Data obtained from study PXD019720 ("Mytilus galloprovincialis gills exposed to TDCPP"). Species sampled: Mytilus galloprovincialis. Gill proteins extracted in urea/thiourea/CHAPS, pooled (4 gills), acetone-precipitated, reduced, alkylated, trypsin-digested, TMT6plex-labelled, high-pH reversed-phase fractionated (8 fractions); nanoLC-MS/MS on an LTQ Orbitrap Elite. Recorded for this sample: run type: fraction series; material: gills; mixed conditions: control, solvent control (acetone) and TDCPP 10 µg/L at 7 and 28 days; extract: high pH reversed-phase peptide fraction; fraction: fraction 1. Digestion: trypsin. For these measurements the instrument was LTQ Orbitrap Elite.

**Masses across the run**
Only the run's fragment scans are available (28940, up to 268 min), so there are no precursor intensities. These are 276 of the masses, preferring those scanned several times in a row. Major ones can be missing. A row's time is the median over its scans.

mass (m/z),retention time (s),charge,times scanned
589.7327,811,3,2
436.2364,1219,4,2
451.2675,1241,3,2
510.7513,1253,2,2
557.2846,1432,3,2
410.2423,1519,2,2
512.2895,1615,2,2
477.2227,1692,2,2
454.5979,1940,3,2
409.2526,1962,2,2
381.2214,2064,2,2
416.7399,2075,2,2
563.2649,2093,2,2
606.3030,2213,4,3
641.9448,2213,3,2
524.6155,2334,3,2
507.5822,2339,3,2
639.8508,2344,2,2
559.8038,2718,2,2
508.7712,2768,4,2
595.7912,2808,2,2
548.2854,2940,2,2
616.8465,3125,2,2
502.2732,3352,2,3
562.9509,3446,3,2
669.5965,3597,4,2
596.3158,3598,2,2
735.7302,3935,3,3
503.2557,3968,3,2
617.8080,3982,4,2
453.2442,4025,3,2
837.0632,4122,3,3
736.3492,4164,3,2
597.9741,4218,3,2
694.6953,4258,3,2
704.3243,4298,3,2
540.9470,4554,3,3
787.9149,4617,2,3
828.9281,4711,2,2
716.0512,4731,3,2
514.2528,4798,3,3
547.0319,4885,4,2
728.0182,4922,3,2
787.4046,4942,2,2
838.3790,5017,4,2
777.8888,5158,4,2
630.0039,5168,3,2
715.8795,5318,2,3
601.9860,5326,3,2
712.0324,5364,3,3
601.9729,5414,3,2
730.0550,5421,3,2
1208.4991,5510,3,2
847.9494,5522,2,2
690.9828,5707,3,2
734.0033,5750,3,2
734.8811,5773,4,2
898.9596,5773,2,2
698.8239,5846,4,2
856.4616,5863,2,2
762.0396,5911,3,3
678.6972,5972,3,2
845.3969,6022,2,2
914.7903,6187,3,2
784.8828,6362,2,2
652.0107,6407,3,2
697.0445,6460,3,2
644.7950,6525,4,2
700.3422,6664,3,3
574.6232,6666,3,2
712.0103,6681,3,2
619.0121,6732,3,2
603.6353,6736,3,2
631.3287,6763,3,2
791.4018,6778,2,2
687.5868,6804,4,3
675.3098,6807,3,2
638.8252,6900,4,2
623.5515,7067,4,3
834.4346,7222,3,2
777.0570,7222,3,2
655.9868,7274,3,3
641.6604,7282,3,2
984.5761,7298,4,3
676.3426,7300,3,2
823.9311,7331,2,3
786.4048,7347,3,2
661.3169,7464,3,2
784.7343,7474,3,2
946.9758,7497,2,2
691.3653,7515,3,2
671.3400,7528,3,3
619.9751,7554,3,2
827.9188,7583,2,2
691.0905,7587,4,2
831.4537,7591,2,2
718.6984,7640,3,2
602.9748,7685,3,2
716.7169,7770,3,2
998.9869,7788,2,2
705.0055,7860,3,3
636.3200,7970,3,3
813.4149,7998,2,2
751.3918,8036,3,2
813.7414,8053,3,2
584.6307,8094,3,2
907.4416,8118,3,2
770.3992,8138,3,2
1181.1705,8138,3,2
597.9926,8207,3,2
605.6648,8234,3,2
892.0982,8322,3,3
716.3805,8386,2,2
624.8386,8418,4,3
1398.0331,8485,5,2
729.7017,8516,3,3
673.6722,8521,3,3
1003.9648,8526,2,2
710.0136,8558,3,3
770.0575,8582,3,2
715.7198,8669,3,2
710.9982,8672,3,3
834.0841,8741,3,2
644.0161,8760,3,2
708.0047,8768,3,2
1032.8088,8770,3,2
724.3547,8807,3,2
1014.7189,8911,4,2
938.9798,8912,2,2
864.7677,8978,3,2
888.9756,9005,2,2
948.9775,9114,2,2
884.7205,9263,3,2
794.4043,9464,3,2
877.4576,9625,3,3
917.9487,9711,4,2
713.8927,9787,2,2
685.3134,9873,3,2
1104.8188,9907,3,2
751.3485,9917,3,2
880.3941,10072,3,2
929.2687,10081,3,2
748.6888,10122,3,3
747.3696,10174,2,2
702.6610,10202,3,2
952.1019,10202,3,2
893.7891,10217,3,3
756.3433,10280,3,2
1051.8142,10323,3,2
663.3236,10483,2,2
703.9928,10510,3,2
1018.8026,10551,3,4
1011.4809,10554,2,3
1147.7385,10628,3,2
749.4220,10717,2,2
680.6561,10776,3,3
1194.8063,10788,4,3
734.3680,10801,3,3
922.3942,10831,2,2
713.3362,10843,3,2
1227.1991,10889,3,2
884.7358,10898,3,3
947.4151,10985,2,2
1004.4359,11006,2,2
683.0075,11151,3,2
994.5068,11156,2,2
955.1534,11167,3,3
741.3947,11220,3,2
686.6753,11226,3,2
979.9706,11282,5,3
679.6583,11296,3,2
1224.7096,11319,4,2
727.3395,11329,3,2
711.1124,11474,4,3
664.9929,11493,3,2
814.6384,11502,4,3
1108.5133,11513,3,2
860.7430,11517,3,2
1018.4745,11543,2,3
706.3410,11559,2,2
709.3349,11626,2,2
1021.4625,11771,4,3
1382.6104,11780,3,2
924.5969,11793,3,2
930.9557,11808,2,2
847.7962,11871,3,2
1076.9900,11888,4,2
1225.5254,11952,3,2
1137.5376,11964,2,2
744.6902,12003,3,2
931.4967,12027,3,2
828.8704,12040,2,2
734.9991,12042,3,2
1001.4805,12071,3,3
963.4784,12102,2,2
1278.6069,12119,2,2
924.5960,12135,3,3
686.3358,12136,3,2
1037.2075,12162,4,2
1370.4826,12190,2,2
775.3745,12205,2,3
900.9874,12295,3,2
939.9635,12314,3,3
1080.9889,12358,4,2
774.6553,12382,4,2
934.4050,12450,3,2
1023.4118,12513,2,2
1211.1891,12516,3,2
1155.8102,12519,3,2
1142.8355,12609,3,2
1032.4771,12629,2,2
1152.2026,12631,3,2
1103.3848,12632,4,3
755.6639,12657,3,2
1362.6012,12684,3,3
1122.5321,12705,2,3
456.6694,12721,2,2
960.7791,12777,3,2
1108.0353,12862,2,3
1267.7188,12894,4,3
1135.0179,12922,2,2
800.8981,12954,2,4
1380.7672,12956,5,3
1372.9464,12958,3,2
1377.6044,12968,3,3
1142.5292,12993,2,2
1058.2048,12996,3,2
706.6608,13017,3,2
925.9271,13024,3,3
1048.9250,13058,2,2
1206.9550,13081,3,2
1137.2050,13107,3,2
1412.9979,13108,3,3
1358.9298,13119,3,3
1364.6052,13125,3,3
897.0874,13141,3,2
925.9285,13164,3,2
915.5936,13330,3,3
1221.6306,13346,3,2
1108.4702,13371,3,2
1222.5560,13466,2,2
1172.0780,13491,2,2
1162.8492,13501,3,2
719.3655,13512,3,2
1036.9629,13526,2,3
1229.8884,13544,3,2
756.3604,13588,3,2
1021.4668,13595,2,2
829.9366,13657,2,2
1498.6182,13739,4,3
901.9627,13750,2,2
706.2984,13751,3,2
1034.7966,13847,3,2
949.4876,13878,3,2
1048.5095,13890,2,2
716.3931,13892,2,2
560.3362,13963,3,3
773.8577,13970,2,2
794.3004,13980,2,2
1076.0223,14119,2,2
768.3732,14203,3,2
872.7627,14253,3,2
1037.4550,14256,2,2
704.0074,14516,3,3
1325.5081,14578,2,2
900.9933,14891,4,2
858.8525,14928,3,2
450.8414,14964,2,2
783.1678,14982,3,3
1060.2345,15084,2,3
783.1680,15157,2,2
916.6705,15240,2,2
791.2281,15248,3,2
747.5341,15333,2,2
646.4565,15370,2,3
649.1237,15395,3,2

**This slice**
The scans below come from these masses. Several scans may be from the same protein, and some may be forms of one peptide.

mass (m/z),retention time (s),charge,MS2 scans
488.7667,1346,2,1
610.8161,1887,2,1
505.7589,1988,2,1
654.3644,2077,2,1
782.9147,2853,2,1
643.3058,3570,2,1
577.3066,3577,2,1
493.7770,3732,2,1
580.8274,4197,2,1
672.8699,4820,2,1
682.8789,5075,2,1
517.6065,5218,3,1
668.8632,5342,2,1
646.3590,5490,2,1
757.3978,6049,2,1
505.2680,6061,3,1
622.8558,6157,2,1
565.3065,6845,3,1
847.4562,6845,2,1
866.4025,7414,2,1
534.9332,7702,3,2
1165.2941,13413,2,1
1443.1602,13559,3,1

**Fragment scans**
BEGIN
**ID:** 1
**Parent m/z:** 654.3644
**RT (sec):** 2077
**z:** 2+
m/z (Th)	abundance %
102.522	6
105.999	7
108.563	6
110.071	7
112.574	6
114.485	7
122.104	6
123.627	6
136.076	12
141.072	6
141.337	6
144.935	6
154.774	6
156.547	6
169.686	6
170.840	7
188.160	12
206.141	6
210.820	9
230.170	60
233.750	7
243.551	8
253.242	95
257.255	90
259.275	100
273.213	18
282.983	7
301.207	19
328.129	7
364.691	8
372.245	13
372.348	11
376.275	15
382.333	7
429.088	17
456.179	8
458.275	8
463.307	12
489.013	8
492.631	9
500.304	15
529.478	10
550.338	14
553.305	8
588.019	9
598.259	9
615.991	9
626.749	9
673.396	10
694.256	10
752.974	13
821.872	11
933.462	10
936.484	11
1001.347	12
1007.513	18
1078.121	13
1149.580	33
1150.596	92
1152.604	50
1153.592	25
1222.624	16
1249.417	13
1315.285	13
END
Best candidate: (tmt)-AAQEESSK(tmt)
Certainty: 90%
Source protein: Zinc finger protein DZIP1 (MGAL_10B065445, A0A8B6BPY5)
Annotated peaks: whole tag at 230.170; a(1) at 273.213; b(1) at 301.207; b(2) at 372.245; y(1) at 376.275; y(2) at 463.307; b(3) at 500.304; y(3) at 550.338; y(6) at 936.484; y(7) at 1007.513

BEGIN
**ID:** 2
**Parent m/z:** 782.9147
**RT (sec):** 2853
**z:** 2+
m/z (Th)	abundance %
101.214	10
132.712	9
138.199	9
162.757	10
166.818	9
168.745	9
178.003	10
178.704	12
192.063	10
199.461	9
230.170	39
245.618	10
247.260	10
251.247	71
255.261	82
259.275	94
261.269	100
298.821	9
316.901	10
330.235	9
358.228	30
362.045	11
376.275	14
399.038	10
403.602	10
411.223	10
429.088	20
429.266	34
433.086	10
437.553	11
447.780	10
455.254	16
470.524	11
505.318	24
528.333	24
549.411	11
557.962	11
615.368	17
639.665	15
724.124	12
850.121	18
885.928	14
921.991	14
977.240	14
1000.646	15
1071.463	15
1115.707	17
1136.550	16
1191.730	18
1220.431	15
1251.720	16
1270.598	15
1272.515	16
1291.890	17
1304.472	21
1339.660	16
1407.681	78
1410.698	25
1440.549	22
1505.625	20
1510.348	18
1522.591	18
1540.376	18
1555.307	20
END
Best candidate: (tmt)-QAVSESNDEK(tmt)
Certainty: 90%
Source protein: Uncharacterized protein (MGAL_10B026389, A0A8B6EVR0)
Annotated peaks: whole tag at 230.170; a(1) at 330.235; b(1) at 358.228; y(1) at 376.275; b(2) at 429.266; y(2) at 505.318; b(3) at 528.333; b(4) at 615.368

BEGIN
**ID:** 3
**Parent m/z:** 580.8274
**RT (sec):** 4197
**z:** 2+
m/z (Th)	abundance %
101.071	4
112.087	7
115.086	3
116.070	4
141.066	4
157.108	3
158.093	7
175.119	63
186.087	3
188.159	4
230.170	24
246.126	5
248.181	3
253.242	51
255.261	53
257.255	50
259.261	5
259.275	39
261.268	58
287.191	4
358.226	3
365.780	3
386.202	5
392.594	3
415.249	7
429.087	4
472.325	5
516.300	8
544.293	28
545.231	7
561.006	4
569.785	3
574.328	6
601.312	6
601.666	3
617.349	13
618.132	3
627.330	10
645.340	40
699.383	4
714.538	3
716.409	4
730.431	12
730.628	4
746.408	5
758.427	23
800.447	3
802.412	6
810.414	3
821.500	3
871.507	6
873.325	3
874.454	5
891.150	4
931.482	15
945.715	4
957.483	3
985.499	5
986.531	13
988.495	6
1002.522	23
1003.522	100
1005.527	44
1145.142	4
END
Best candidate: (tmt)-GQETILDR
Certainty: 99%
Source protein: Protein FAM161A (MGAL_10B076631, A0A8B6CW84)
Annotated peaks: imm. Q at 101.071; imm. R-17 at 112.087; y(1)-18 at 157.108; y(1)-17 at 158.093; y(1) at 175.119; whole tag at 230.170; b(1) at 287.191; y(3)-17 at 386.202; b(2) at 415.249; a(3) at 516.300; b(3) at 544.293; a(4) at 617.349; b(4)-18 at 627.330; b(4) at 645.340; a(5) at 730.431; y(6) at 746.408; b(5) at 758.427; b(6) at 871.507; y(7) at 874.454; b(7) at 986.531

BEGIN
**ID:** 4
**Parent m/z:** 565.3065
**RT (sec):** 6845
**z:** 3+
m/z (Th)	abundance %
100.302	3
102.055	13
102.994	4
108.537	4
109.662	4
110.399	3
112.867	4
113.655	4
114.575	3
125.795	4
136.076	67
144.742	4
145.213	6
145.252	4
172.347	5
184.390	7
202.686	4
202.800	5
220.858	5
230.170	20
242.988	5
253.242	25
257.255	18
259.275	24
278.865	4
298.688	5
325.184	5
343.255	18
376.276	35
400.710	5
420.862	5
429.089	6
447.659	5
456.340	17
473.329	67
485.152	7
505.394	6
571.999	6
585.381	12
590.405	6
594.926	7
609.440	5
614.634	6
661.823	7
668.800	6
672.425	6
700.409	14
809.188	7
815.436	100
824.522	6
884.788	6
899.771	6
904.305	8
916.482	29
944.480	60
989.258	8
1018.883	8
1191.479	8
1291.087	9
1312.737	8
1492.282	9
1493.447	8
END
Best candidate: (tmt)-IIEDDEYNPK(tmt)
Certainty: 99%
Source protein: Protein kinase domain-containing protein (MGAL_10B046898, A0A8B6HK49)
Annotated peaks: imm. E at 102.055; imm. Y at 136.076; whole tag at 230.170; b(1) at 343.255; y(1) at 376.276; b(2) at 456.340; y(2) at 473.329; b(3) at 585.381; b(4) at 700.409; b(5) at 815.436; a(6) at 916.482; b(6) at 944.480

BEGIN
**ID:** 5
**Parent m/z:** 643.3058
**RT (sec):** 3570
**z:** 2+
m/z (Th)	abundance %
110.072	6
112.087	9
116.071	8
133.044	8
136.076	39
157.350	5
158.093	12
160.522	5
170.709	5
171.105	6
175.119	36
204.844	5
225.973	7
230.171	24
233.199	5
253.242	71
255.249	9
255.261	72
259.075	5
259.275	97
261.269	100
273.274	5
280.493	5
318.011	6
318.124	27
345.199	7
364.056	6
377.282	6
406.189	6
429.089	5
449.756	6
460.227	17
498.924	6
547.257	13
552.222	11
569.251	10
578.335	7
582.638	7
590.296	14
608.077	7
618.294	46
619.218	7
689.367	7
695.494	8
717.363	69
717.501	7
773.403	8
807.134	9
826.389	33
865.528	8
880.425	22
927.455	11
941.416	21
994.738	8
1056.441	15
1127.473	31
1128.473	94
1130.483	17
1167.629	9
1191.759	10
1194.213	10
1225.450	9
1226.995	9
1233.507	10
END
Best candidate: (tmt)-DDSAVYAC(cam)R
Certainty: 99%
Source protein: Papilin (MGAL_10B083618, A0A8B6GNB5)
Annotated peaks: imm. R-17 at 112.087; imm. C(cam) at 133.044; imm. Y at 136.076; y(1)-17 at 158.093; y(1) at 175.119; whole tag at 230.171; y(2)-17 at 318.124; b(1) at 345.199; y(3) at 406.189; b(2) at 460.227; b(3) at 547.257; y(4)-17 at 552.222; y(4) at 569.251; a(4) at 590.296; b(4) at 618.294; a(5) at 689.367; b(5) at 717.363; y(7) at 826.389; b(6) at 880.425; y(8) at 941.416

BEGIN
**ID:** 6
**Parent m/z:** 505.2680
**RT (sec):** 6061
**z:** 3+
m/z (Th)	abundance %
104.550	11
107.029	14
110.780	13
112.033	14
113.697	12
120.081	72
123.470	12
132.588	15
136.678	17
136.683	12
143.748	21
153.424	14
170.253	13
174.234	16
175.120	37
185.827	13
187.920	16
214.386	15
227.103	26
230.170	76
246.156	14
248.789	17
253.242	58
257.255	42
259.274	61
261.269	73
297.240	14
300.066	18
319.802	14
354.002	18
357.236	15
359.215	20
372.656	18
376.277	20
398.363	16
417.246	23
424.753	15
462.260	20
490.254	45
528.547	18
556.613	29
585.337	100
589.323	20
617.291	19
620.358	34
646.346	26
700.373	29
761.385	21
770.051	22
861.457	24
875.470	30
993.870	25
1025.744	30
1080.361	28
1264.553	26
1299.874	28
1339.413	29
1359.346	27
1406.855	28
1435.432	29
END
Best candidate: (tmt)-EMVGPADPEIAR
Certainty: 99%
Source protein: Nucleoside-diphosphate kinase (MGAL_10B068071, A0A8B6C6M3)
Annotated peaks: y(1) at 175.120; whole tag at 230.170; y(2) at 246.156; b(1) at 359.215; a(2) at 462.260; b(2) at 490.254; y(5) at 585.337; b(3) at 589.323; b(4) at 646.346

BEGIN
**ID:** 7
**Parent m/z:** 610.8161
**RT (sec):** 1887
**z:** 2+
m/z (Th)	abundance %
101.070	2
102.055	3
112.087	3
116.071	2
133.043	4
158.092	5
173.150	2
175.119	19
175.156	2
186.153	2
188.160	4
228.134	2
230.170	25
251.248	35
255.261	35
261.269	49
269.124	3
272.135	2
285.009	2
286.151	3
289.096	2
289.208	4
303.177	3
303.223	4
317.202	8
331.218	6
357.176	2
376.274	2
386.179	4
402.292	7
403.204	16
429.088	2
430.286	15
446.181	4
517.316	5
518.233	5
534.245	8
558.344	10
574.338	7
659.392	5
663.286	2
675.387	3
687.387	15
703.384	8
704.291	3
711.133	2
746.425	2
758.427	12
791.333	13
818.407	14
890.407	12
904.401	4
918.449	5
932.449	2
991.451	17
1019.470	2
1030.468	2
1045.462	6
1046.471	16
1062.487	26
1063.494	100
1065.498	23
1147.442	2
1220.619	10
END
Best candidate: (tmt)-TVQEAC(cam)QR
Certainty: 99%
Source protein: Uncharacterized protein (AM593_03542, A0A3L5TRI1)
Annotated peaks: imm. Q at 101.070; imm. E at 102.055; imm. R-17 at 112.087; imm. C(cam) at 133.043; y(1)-17 at 158.092; y(1) at 175.119; whole tag at 230.170; y(2)-17 at 286.151; y(2) at 303.177; a(1) at 303.223; b(1) at 331.218; internal VQE at 357.176; a(2) at 402.292; b(2) at 430.286; y(3)-17 at 446.181; y(4) at 534.245; b(3) at 558.344; a(4) at 659.392; y(5) at 663.286; b(4) at 687.387; b(5) at 758.427; y(7) at 890.407; b(6) at 918.449; parent at 1220.619

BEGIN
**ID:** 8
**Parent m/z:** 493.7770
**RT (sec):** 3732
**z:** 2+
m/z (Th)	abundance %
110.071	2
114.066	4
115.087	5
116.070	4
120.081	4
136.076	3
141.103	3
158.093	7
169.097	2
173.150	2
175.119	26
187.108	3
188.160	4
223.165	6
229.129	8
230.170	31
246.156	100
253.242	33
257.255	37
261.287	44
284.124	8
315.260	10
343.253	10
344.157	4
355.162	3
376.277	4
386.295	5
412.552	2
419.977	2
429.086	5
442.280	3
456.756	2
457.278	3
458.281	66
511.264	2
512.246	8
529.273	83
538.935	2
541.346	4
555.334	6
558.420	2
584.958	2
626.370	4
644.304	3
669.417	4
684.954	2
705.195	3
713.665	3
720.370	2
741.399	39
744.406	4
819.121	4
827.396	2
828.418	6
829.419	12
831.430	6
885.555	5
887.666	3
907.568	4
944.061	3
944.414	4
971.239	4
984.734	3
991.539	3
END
Best candidate: (tmt)-LDPADAR
Certainty: 99%
Source protein: C2 domain-containing protein (MGAL_10B067015, A0A8B6FZ76)
Annotated peaks: internal PA-28 at 141.103; y(1)-17 at 158.093; internal PA at 169.097; y(1) at 175.119; y(2)-17 at 229.129; whole tag at 230.170; y(2) at 246.156; internal DPA at 284.124; a(1) at 315.260; b(1) at 343.253; y(3)-17 at 344.157; internal PADA at 355.162; b(2) at 458.281; y(5)-18 at 511.264; y(5)-17 at 512.246; y(5) at 529.273; b(3) at 555.334; b(4) at 626.370; y(6) at 644.304; b(5) at 741.399

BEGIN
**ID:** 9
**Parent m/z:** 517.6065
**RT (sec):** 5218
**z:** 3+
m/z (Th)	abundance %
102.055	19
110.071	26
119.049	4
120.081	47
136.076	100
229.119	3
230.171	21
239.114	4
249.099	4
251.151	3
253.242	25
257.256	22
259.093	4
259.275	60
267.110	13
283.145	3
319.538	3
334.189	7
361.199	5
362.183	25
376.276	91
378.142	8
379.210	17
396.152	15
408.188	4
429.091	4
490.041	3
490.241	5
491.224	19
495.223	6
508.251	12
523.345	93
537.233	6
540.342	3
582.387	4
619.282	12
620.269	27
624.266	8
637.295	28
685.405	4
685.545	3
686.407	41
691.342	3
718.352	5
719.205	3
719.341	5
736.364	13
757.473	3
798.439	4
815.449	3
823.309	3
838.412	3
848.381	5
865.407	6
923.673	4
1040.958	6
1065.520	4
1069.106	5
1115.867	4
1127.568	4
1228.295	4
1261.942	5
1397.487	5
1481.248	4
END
Best candidate: QLHEEVEYFK(tmt)
Certainty: 99%
Source protein: a variant or close relative of Putative C1q domain containing protein MgC1q6 (MgC1q6, F0V443)
Annotated peaks: imm. E at 102.055; imm. H at 110.071; imm. F at 120.081; imm. Y at 136.076; internal EV at 229.119; whole tag at 230.171; internal HE-28 at 239.114; internal HE-18 at 249.099; internal LH at 251.151; internal EE at 259.093; internal HE at 267.110; b(3)-18 at 361.199; b(3)-17 at 362.183; y(1) at 376.276; internal HEE-18 at 378.142; b(3) at 379.210; internal HEE at 396.152; b(4)-18 at 490.241; b(4)-17 at 491.224; internal HEEV at 495.223; b(4) at 508.251; y(2) at 523.345; b(5)-18 at 619.282; b(5)-17 at 620.269; b(5) at 637.295; y(3) at 686.407; b(6)-18 at 718.352; b(6)-17 at 719.341; b(6) at 736.364; y(4) at 815.449; b(7)-17 at 848.381; b(7) at 865.407

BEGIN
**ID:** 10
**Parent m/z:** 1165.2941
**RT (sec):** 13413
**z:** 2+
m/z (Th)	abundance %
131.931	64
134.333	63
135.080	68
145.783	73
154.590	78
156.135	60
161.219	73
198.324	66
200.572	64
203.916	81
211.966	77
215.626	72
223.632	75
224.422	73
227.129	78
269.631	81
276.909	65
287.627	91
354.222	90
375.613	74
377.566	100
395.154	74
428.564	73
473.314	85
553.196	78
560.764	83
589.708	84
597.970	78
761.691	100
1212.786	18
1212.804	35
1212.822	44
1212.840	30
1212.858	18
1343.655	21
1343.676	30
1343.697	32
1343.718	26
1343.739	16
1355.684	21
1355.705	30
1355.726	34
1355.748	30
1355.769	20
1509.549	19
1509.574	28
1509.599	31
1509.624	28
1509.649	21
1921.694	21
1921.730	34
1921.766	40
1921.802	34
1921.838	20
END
Best candidate: no peptide assigned

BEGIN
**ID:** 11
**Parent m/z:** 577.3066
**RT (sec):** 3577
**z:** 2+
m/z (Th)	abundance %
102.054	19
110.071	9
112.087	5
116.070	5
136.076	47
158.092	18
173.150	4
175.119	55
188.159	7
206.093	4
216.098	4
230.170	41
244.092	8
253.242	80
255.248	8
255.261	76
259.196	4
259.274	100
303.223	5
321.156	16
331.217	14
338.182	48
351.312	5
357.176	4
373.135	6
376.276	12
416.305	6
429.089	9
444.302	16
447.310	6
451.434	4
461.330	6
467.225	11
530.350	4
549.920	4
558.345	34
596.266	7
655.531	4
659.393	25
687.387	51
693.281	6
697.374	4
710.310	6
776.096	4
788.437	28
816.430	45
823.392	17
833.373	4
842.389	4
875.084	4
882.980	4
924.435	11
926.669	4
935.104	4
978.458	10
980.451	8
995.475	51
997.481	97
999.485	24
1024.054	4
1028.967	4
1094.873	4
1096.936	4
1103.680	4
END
Best candidate: (tmt)-TLNEEYR
Certainty: 99%
Source protein: THD domain-containing protein (MGAL_10B066337, A0A8B6F0P1)
Annotated peaks: imm. E at 102.054; imm. R-17 at 112.087; imm. Y at 136.076; y(1)-17 at 158.092; y(1) at 175.119; whole tag at 230.170; a(1) at 303.223; y(2)-17 at 321.156; b(1) at 331.217; y(2) at 338.182; internal LNE at 357.176; internal NEE at 373.135; a(2) at 416.305; b(2) at 444.302; y(3) at 467.225; a(3) at 530.350; b(3) at 558.345; y(4) at 596.266; a(4) at 659.393; b(4) at 687.387; y(5)-17 at 693.281; y(5) at 710.310; a(5) at 788.437; b(5) at 816.430; y(6) at 823.392

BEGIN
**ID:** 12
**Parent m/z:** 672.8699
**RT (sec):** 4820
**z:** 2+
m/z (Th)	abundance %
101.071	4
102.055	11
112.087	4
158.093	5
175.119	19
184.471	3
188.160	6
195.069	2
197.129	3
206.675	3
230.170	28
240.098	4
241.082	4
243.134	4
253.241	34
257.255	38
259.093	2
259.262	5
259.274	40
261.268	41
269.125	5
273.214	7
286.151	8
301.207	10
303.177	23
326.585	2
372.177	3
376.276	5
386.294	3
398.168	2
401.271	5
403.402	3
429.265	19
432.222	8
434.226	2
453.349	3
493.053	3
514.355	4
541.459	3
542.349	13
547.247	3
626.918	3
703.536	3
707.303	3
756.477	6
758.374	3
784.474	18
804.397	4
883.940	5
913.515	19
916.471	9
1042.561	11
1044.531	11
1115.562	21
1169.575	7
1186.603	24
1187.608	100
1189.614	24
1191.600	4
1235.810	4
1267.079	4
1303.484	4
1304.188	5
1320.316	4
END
Best candidate: (tmt)-AQIELEEQR
Certainty: 99%
Source protein: Protein FAM161A (MGAL_10B076631, A0A8B6CW84)
Annotated peaks: imm. Q at 101.071; imm. E at 102.055; imm. R-17 at 112.087; y(1)-17 at 158.093; y(1) at 175.119; whole tag at 230.170; a(1) at 273.214; y(2)-17 at 286.151; b(1) at 301.207; y(2) at 303.177; internal ELE at 372.177; a(2) at 401.271; b(2) at 429.265; y(3) at 432.222; a(3) at 514.355; b(3) at 542.349; a(5) at 756.477; b(5) at 784.474; b(6) at 913.515; y(7) at 916.471; b(7) at 1042.561; y(8) at 1044.531

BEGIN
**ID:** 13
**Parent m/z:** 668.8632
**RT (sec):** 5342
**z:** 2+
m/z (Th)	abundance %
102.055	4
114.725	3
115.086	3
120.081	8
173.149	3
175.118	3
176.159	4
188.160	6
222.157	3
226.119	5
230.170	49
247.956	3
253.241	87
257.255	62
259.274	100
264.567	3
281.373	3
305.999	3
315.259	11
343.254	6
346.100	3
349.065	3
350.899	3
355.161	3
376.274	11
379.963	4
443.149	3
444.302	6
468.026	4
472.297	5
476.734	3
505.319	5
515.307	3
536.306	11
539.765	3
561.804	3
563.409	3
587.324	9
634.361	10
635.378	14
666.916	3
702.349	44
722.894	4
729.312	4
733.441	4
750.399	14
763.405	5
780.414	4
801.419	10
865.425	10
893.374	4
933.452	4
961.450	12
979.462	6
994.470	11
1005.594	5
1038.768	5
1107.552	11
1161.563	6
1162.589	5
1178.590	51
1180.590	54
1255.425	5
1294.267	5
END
Best candidate: (tmt)-IEDDVC(cam)K(tmt)
Certainty: 99%
Source protein: Zonadhesin (MGAL_10B036615, A0A8B6D481)
Annotated peaks: imm. E at 102.055; whole tag at 230.170; a(1) at 315.259; b(1) at 343.254; y(1) at 376.274; a(2) at 444.302; b(2) at 472.297; y(2) at 536.306; b(3) at 587.324; y(3) at 635.378; b(4) at 702.349; y(4) at 750.399; b(5) at 801.419; y(5) at 865.425; a(6) at 933.452; b(6) at 961.450; y(6) at 994.470

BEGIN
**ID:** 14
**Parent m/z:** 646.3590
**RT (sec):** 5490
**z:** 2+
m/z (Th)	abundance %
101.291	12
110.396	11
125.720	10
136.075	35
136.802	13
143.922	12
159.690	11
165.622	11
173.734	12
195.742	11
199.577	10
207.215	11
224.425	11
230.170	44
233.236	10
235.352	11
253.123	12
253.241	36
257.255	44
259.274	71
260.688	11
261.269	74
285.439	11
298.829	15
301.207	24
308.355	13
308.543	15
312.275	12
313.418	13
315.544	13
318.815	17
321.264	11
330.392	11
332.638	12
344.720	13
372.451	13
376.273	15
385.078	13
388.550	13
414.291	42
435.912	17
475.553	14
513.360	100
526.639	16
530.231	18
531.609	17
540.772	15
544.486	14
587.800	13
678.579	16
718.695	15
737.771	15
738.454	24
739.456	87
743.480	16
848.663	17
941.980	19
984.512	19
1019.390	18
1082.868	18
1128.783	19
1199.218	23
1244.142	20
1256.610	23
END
Best candidate: no peptide assigned

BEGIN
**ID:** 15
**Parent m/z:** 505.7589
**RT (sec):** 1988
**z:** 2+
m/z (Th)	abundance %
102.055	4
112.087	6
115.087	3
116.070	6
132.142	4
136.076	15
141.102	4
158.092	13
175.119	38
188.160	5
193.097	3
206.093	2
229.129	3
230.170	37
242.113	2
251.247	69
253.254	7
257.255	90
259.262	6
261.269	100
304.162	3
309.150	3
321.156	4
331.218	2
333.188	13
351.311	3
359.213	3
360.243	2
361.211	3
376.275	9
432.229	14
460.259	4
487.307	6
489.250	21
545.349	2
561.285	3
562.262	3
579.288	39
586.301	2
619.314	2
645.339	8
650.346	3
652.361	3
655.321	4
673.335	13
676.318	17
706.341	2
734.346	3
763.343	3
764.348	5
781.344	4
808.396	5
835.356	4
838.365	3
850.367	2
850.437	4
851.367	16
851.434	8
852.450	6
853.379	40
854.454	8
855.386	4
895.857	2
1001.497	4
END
Best candidate: (tmt)-SDGPSYR
Certainty: 95%
Source protein: Apextrin C-terminal domain-containing protein (MGAL_10B087109, A0A8B6ECZ6)
Annotated peaks: imm. R-17 at 112.087; imm. Y at 136.076; y(1)-17 at 158.092; y(1) at 175.119; whole tag at 230.170; internal GPS at 242.113; y(2)-17 at 321.156; b(2) at 432.229; b(3) at 489.250; y(5)-17 at 562.262; y(5) at 579.288; b(4) at 586.301; a(5) at 645.339; b(5)-18 at 655.321; b(5) at 673.335

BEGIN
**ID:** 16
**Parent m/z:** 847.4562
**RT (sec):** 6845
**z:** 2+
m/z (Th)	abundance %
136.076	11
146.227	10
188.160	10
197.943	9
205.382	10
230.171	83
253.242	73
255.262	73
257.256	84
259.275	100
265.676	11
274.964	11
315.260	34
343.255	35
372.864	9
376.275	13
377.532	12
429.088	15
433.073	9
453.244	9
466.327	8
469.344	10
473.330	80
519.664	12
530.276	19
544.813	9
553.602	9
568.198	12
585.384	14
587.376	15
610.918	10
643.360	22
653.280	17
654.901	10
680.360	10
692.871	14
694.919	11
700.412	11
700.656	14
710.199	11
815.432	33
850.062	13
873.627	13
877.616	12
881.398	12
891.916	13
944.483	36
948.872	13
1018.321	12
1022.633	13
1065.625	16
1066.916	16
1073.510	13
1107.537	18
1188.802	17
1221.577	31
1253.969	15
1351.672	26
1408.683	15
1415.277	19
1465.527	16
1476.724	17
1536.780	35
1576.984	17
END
The same neutral mass as scan 4, in a different charge state and at about the same time. The peaks in common include scan 4's b(1), b(3), b(4), b(5), b(6), y(1) and y(2).
Best candidate: (tmt)-IIEDDEYNPK(tmt)
Certainty: 99%
Source protein: Protein kinase domain-containing protein (MGAL_10B046898, A0A8B6HK49)
Annotated peaks: imm. Y at 136.076; whole tag at 230.171; a(1) at 315.260; b(1) at 343.255; y(1) at 376.275; y(2) at 473.330; b(3) at 585.384; y(3) at 587.376; b(4) at 700.412; b(5) at 815.432; b(6) at 944.483; b(7) at 1107.537; b(8) at 1221.577; y(9) at 1351.672

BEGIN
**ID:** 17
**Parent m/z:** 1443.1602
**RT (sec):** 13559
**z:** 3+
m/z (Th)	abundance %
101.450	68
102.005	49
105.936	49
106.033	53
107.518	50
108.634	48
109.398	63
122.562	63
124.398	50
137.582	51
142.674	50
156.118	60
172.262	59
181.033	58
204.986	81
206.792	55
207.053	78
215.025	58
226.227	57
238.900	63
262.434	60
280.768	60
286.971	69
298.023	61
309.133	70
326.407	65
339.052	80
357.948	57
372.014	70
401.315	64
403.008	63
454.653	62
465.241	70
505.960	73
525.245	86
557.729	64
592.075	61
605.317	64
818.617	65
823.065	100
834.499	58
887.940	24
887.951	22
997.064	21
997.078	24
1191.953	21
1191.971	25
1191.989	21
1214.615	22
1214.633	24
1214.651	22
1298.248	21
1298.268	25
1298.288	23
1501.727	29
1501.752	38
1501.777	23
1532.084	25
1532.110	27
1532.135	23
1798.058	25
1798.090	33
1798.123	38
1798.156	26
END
Best candidate: not identified

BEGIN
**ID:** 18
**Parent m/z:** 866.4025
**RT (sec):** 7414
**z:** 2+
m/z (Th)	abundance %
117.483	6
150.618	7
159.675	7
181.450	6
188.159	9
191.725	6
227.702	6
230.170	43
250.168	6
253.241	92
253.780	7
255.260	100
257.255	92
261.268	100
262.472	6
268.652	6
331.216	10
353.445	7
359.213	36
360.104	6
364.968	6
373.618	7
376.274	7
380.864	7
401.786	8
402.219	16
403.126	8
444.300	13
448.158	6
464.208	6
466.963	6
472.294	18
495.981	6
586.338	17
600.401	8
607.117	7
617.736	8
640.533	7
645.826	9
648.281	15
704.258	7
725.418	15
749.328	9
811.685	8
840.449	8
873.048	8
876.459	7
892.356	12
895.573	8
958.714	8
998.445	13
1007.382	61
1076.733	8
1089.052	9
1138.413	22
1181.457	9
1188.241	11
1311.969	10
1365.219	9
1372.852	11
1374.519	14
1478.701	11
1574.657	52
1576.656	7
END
Best candidate: (tmt)-GDMDEDDMAFK(tmt)
Certainty: 90%
Source protein: Coiled-coil domain-containing protein 72 homolog (MGAL_10B056366, A0A8B6HC17)
Annotated peaks: whole tag at 230.170; y(1) at 376.274; b(2) at 402.219; b(4) at 648.281; y(4) at 725.418; y(5) at 840.449; b(6) at 892.356; b(7) at 1007.382; b(8) at 1138.413

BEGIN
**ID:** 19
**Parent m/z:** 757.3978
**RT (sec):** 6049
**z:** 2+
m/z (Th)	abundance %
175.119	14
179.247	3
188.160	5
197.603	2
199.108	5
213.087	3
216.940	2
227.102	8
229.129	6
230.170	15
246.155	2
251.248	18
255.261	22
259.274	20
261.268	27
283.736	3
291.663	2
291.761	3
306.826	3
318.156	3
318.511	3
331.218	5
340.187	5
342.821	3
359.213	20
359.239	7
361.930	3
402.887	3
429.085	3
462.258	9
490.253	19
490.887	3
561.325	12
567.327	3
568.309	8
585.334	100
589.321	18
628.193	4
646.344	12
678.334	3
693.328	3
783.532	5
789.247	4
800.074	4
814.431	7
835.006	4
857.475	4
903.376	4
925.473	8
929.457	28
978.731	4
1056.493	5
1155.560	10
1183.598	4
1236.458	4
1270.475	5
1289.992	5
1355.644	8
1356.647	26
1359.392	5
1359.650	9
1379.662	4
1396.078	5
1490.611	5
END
The same neutral mass as scan 6, at another charge and at about the same time. Recurring here: scan 6's b(1), b(2), b(3), b(4), y(1), y(2) and y(5).
Best candidate: (tmt)-EMVGPADPEIAR
Certainty: 99%
Source protein: Nucleoside-diphosphate kinase (MGAL_10B068071, A0A8B6C6M3)
Annotated peaks: y(1) at 175.119; internal PE-28 at 199.108; internal DP at 213.087; internal PE at 227.102; y(2)-17 at 229.129; whole tag at 230.170; y(2) at 246.155; a(1) at 331.218; internal PEI at 340.187; b(1) at 359.213; y(3) at 359.239; a(2) at 462.258; b(2) at 490.253; a(3) at 561.325; y(5)-18 at 567.327; y(5)-17 at 568.309; y(5) at 585.334; b(3) at 589.321; b(4) at 646.344; b(6) at 814.431; y(9) at 925.473; b(7) at 929.457; b(9) at 1155.560

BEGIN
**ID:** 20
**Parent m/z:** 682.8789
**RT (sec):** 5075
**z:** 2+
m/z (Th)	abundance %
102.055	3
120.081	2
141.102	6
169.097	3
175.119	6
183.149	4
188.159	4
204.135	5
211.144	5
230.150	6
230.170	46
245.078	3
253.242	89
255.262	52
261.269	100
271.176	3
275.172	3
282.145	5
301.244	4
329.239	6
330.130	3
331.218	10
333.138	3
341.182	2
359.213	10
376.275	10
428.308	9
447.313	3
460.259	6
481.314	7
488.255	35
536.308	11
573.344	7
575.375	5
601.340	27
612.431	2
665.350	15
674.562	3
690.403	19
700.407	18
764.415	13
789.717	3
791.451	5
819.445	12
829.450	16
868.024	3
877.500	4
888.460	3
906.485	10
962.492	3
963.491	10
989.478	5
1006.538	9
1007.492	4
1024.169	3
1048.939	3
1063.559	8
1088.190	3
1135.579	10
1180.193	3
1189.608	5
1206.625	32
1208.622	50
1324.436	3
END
Best candidate: (tmt)-EEIVEC(cam)K(tmt)
Certainty: 99%
Source protein: Zonadhesin (MGAL_10B036615, A0A8B6D481)
Annotated peaks: imm. E at 102.055; whole tag at 230.170; a(1) at 331.218; b(1) at 359.213; y(1) at 376.275; a(2) at 460.259; b(2) at 488.255; y(2) at 536.308; a(3) at 573.344; b(3) at 601.340; y(3) at 665.350; b(4) at 700.407; y(4) at 764.415; b(5) at 829.450; y(5) at 877.500; b(6) at 989.478; y(6) at 1006.538

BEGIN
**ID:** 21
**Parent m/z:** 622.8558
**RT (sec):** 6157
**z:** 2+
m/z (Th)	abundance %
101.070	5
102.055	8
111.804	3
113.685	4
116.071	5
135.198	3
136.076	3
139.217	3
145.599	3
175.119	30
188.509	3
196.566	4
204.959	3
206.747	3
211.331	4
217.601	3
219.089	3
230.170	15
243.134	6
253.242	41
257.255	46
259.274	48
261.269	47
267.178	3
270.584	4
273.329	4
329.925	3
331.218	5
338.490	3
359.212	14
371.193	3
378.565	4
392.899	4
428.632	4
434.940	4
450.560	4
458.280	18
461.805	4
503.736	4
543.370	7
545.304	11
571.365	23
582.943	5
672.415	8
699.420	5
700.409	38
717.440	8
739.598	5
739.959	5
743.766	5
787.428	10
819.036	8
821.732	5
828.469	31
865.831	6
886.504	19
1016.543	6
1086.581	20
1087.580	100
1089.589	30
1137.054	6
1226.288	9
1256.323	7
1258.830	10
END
Best candidate: (tmt)-EVLEQIER
Certainty: 99%
Source protein: Protein kinase domain-containing protein (MGAL_10B046898, A0A8B6HK49)
Annotated peaks: imm. Q at 101.070; imm. E at 102.055; y(1) at 175.119; whole tag at 230.170; a(1) at 331.218; b(1) at 359.212; internal LEQ at 371.193; b(2) at 458.280; a(3) at 543.370; y(4) at 545.304; b(3) at 571.365; a(4) at 672.415; b(4) at 700.409; y(6) at 787.428; b(5) at 828.469; y(7) at 886.504

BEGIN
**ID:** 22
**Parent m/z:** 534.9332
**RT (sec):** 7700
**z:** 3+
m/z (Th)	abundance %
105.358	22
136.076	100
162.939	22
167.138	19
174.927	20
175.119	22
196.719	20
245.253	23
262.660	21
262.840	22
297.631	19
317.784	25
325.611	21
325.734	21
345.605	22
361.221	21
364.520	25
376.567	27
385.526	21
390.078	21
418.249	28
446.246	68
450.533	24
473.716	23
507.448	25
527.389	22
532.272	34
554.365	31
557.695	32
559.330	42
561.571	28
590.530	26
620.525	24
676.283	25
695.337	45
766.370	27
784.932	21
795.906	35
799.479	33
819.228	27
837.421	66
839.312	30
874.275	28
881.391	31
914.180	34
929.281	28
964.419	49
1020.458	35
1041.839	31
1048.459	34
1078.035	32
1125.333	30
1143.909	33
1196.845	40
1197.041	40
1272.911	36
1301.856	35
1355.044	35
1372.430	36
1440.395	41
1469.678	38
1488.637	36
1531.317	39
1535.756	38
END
Best candidate: (tmt)-ESIYDAYEEVR
Certainty: 99%
Source protein: ADF-H domain-containing protein (MGAL_10B009277, A0A8B6CEA7)
Annotated peaks: imm. Y at 136.076; y(1) at 175.119; a(2) at 418.249; b(2) at 446.246; y(4) at 532.272; b(3) at 559.330; y(5) at 695.337; y(6) at 766.370; b(5) at 837.421

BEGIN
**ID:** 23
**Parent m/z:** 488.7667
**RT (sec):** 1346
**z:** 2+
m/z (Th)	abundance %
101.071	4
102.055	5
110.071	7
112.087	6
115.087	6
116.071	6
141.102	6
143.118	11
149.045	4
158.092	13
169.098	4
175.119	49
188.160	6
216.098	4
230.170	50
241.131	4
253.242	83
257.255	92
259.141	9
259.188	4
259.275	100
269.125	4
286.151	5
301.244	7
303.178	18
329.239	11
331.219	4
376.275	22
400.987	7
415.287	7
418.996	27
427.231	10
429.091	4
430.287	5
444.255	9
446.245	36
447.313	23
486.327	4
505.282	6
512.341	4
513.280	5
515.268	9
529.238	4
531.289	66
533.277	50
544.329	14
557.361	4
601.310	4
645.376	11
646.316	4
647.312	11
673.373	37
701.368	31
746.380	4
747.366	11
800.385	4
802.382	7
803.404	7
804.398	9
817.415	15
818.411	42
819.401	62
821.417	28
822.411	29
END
Best candidate: (tmt)-TDSPATR
Certainty: 98%
Source protein: NADH-ubiquinone oxidoreductase 75 kDa subunit, mitochondrial (MGAL_10B061494, A0A8B6H6W6)
Annotated peaks: imm. R-17 at 112.087; y(1)-17 at 158.092; y(1) at 175.119; whole tag at 230.170; y(2)-17 at 259.141; b(1) at 331.219; y(4)-17 at 427.231; y(4) at 444.255; b(2) at 446.245; a(3) at 505.282; y(5)-18 at 513.280; b(3)-18 at 515.268; y(5) at 531.289; b(3) at 533.277; y(6) at 646.316; a(5) at 673.373; b(5) at 701.368

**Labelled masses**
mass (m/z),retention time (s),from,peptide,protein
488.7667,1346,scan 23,(tmt)-TDSPATR,"NADH-ubiquinone oxidoreductase 75 kDa subunit, mitochondrial (A0A8B6H6W6)"
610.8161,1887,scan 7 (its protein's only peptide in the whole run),(tmt)-TVQEAC(cam)QR,Uncharacterized protein (A0A3L5TRI1) (rests on one peptide)
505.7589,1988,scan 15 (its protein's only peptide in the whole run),(tmt)-SDGPSYR,Apextrin C-terminal domain-containing protein (A0A8B6ECZ6) (rests on one peptide)
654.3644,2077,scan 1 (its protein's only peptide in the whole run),(tmt)-AAQEESSK(tmt),Zinc finger protein DZIP1 (A0A8B6BPY5) (rests on one peptide)
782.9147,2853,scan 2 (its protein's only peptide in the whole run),(tmt)-QAVSESNDEK(tmt),Uncharacterized protein (A0A8B6EVR0) (rests on one peptide)
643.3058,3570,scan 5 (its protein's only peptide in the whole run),(tmt)-DDSAVYAC(cam)R,Papilin (A0A8B6GNB5) (rests on one peptide)
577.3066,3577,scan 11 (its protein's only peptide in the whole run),(tmt)-TLNEEYR,THD domain-containing protein (A0A8B6F0P1) (rests on one peptide)
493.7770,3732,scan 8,(tmt)-LDPADAR,C2 domain-containing protein (A0A8B6FZ76)
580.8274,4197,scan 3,(tmt)-GQETILDR,Protein FAM161A (A0A8B6CW84)
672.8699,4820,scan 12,(tmt)-AQIELEEQR,Protein FAM161A (A0A8B6CW84)
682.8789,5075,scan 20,(tmt)-EEIVEC(cam)K(tmt),Zonadhesin (A0A8B6D481)
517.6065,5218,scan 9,QLHEEVEYFK(tmt),a variant or close relative of MgC1q6
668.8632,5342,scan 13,(tmt)-IEDDVC(cam)K(tmt),Zonadhesin (A0A8B6D481)
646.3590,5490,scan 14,no label,-
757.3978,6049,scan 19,(tmt)-EMVGPADPEIAR,Nucleoside-diphosphate kinase (A0A8B6C6M3)
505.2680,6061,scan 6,(tmt)-EMVGPADPEIAR,Nucleoside-diphosphate kinase (A0A8B6C6M3)
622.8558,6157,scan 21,(tmt)-EVLEQIER,Protein kinase domain-containing protein (A0A8B6HK49)
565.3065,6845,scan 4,(tmt)-IIEDDEYNPK(tmt),Protein kinase domain-containing protein (A0A8B6HK49)
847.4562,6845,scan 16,(tmt)-IIEDDEYNPK(tmt),Protein kinase domain-containing protein (A0A8B6HK49)
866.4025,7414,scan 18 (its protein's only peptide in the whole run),(tmt)-GDMDEDDMAFK(tmt),Coiled-coil domain-containing protein 72 homolog (A0A8B6HC17) (rests on one peptide)
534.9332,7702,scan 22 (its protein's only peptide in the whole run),(tmt)-ESIYDAYEEVR,ADF-H domain-containing protein (A0A8B6CEA7) (rests on one peptide)
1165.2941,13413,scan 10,no label,-
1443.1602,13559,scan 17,no label,-

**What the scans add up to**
- Scans 3 and 12: 2 peptides of Protein FAM161A (MGAL_10B076631, A0A8B6CW84). These scans cover residues 159-166 and 316-324 of its 733 residues.
- Scans 4, 16 and 21: 2 peptides of Protein kinase domain-containing protein (MGAL_10B046898, A0A8B6HK49). These scans cover residues 110-119 and 170-177 of its 233 residues.
- Scans 13 and 20: 2 peptides of Zonadhesin (MGAL_10B036615, A0A8B6D481). These scans cover residues 2399-2405 and 2467-2473 of its 2485 residues.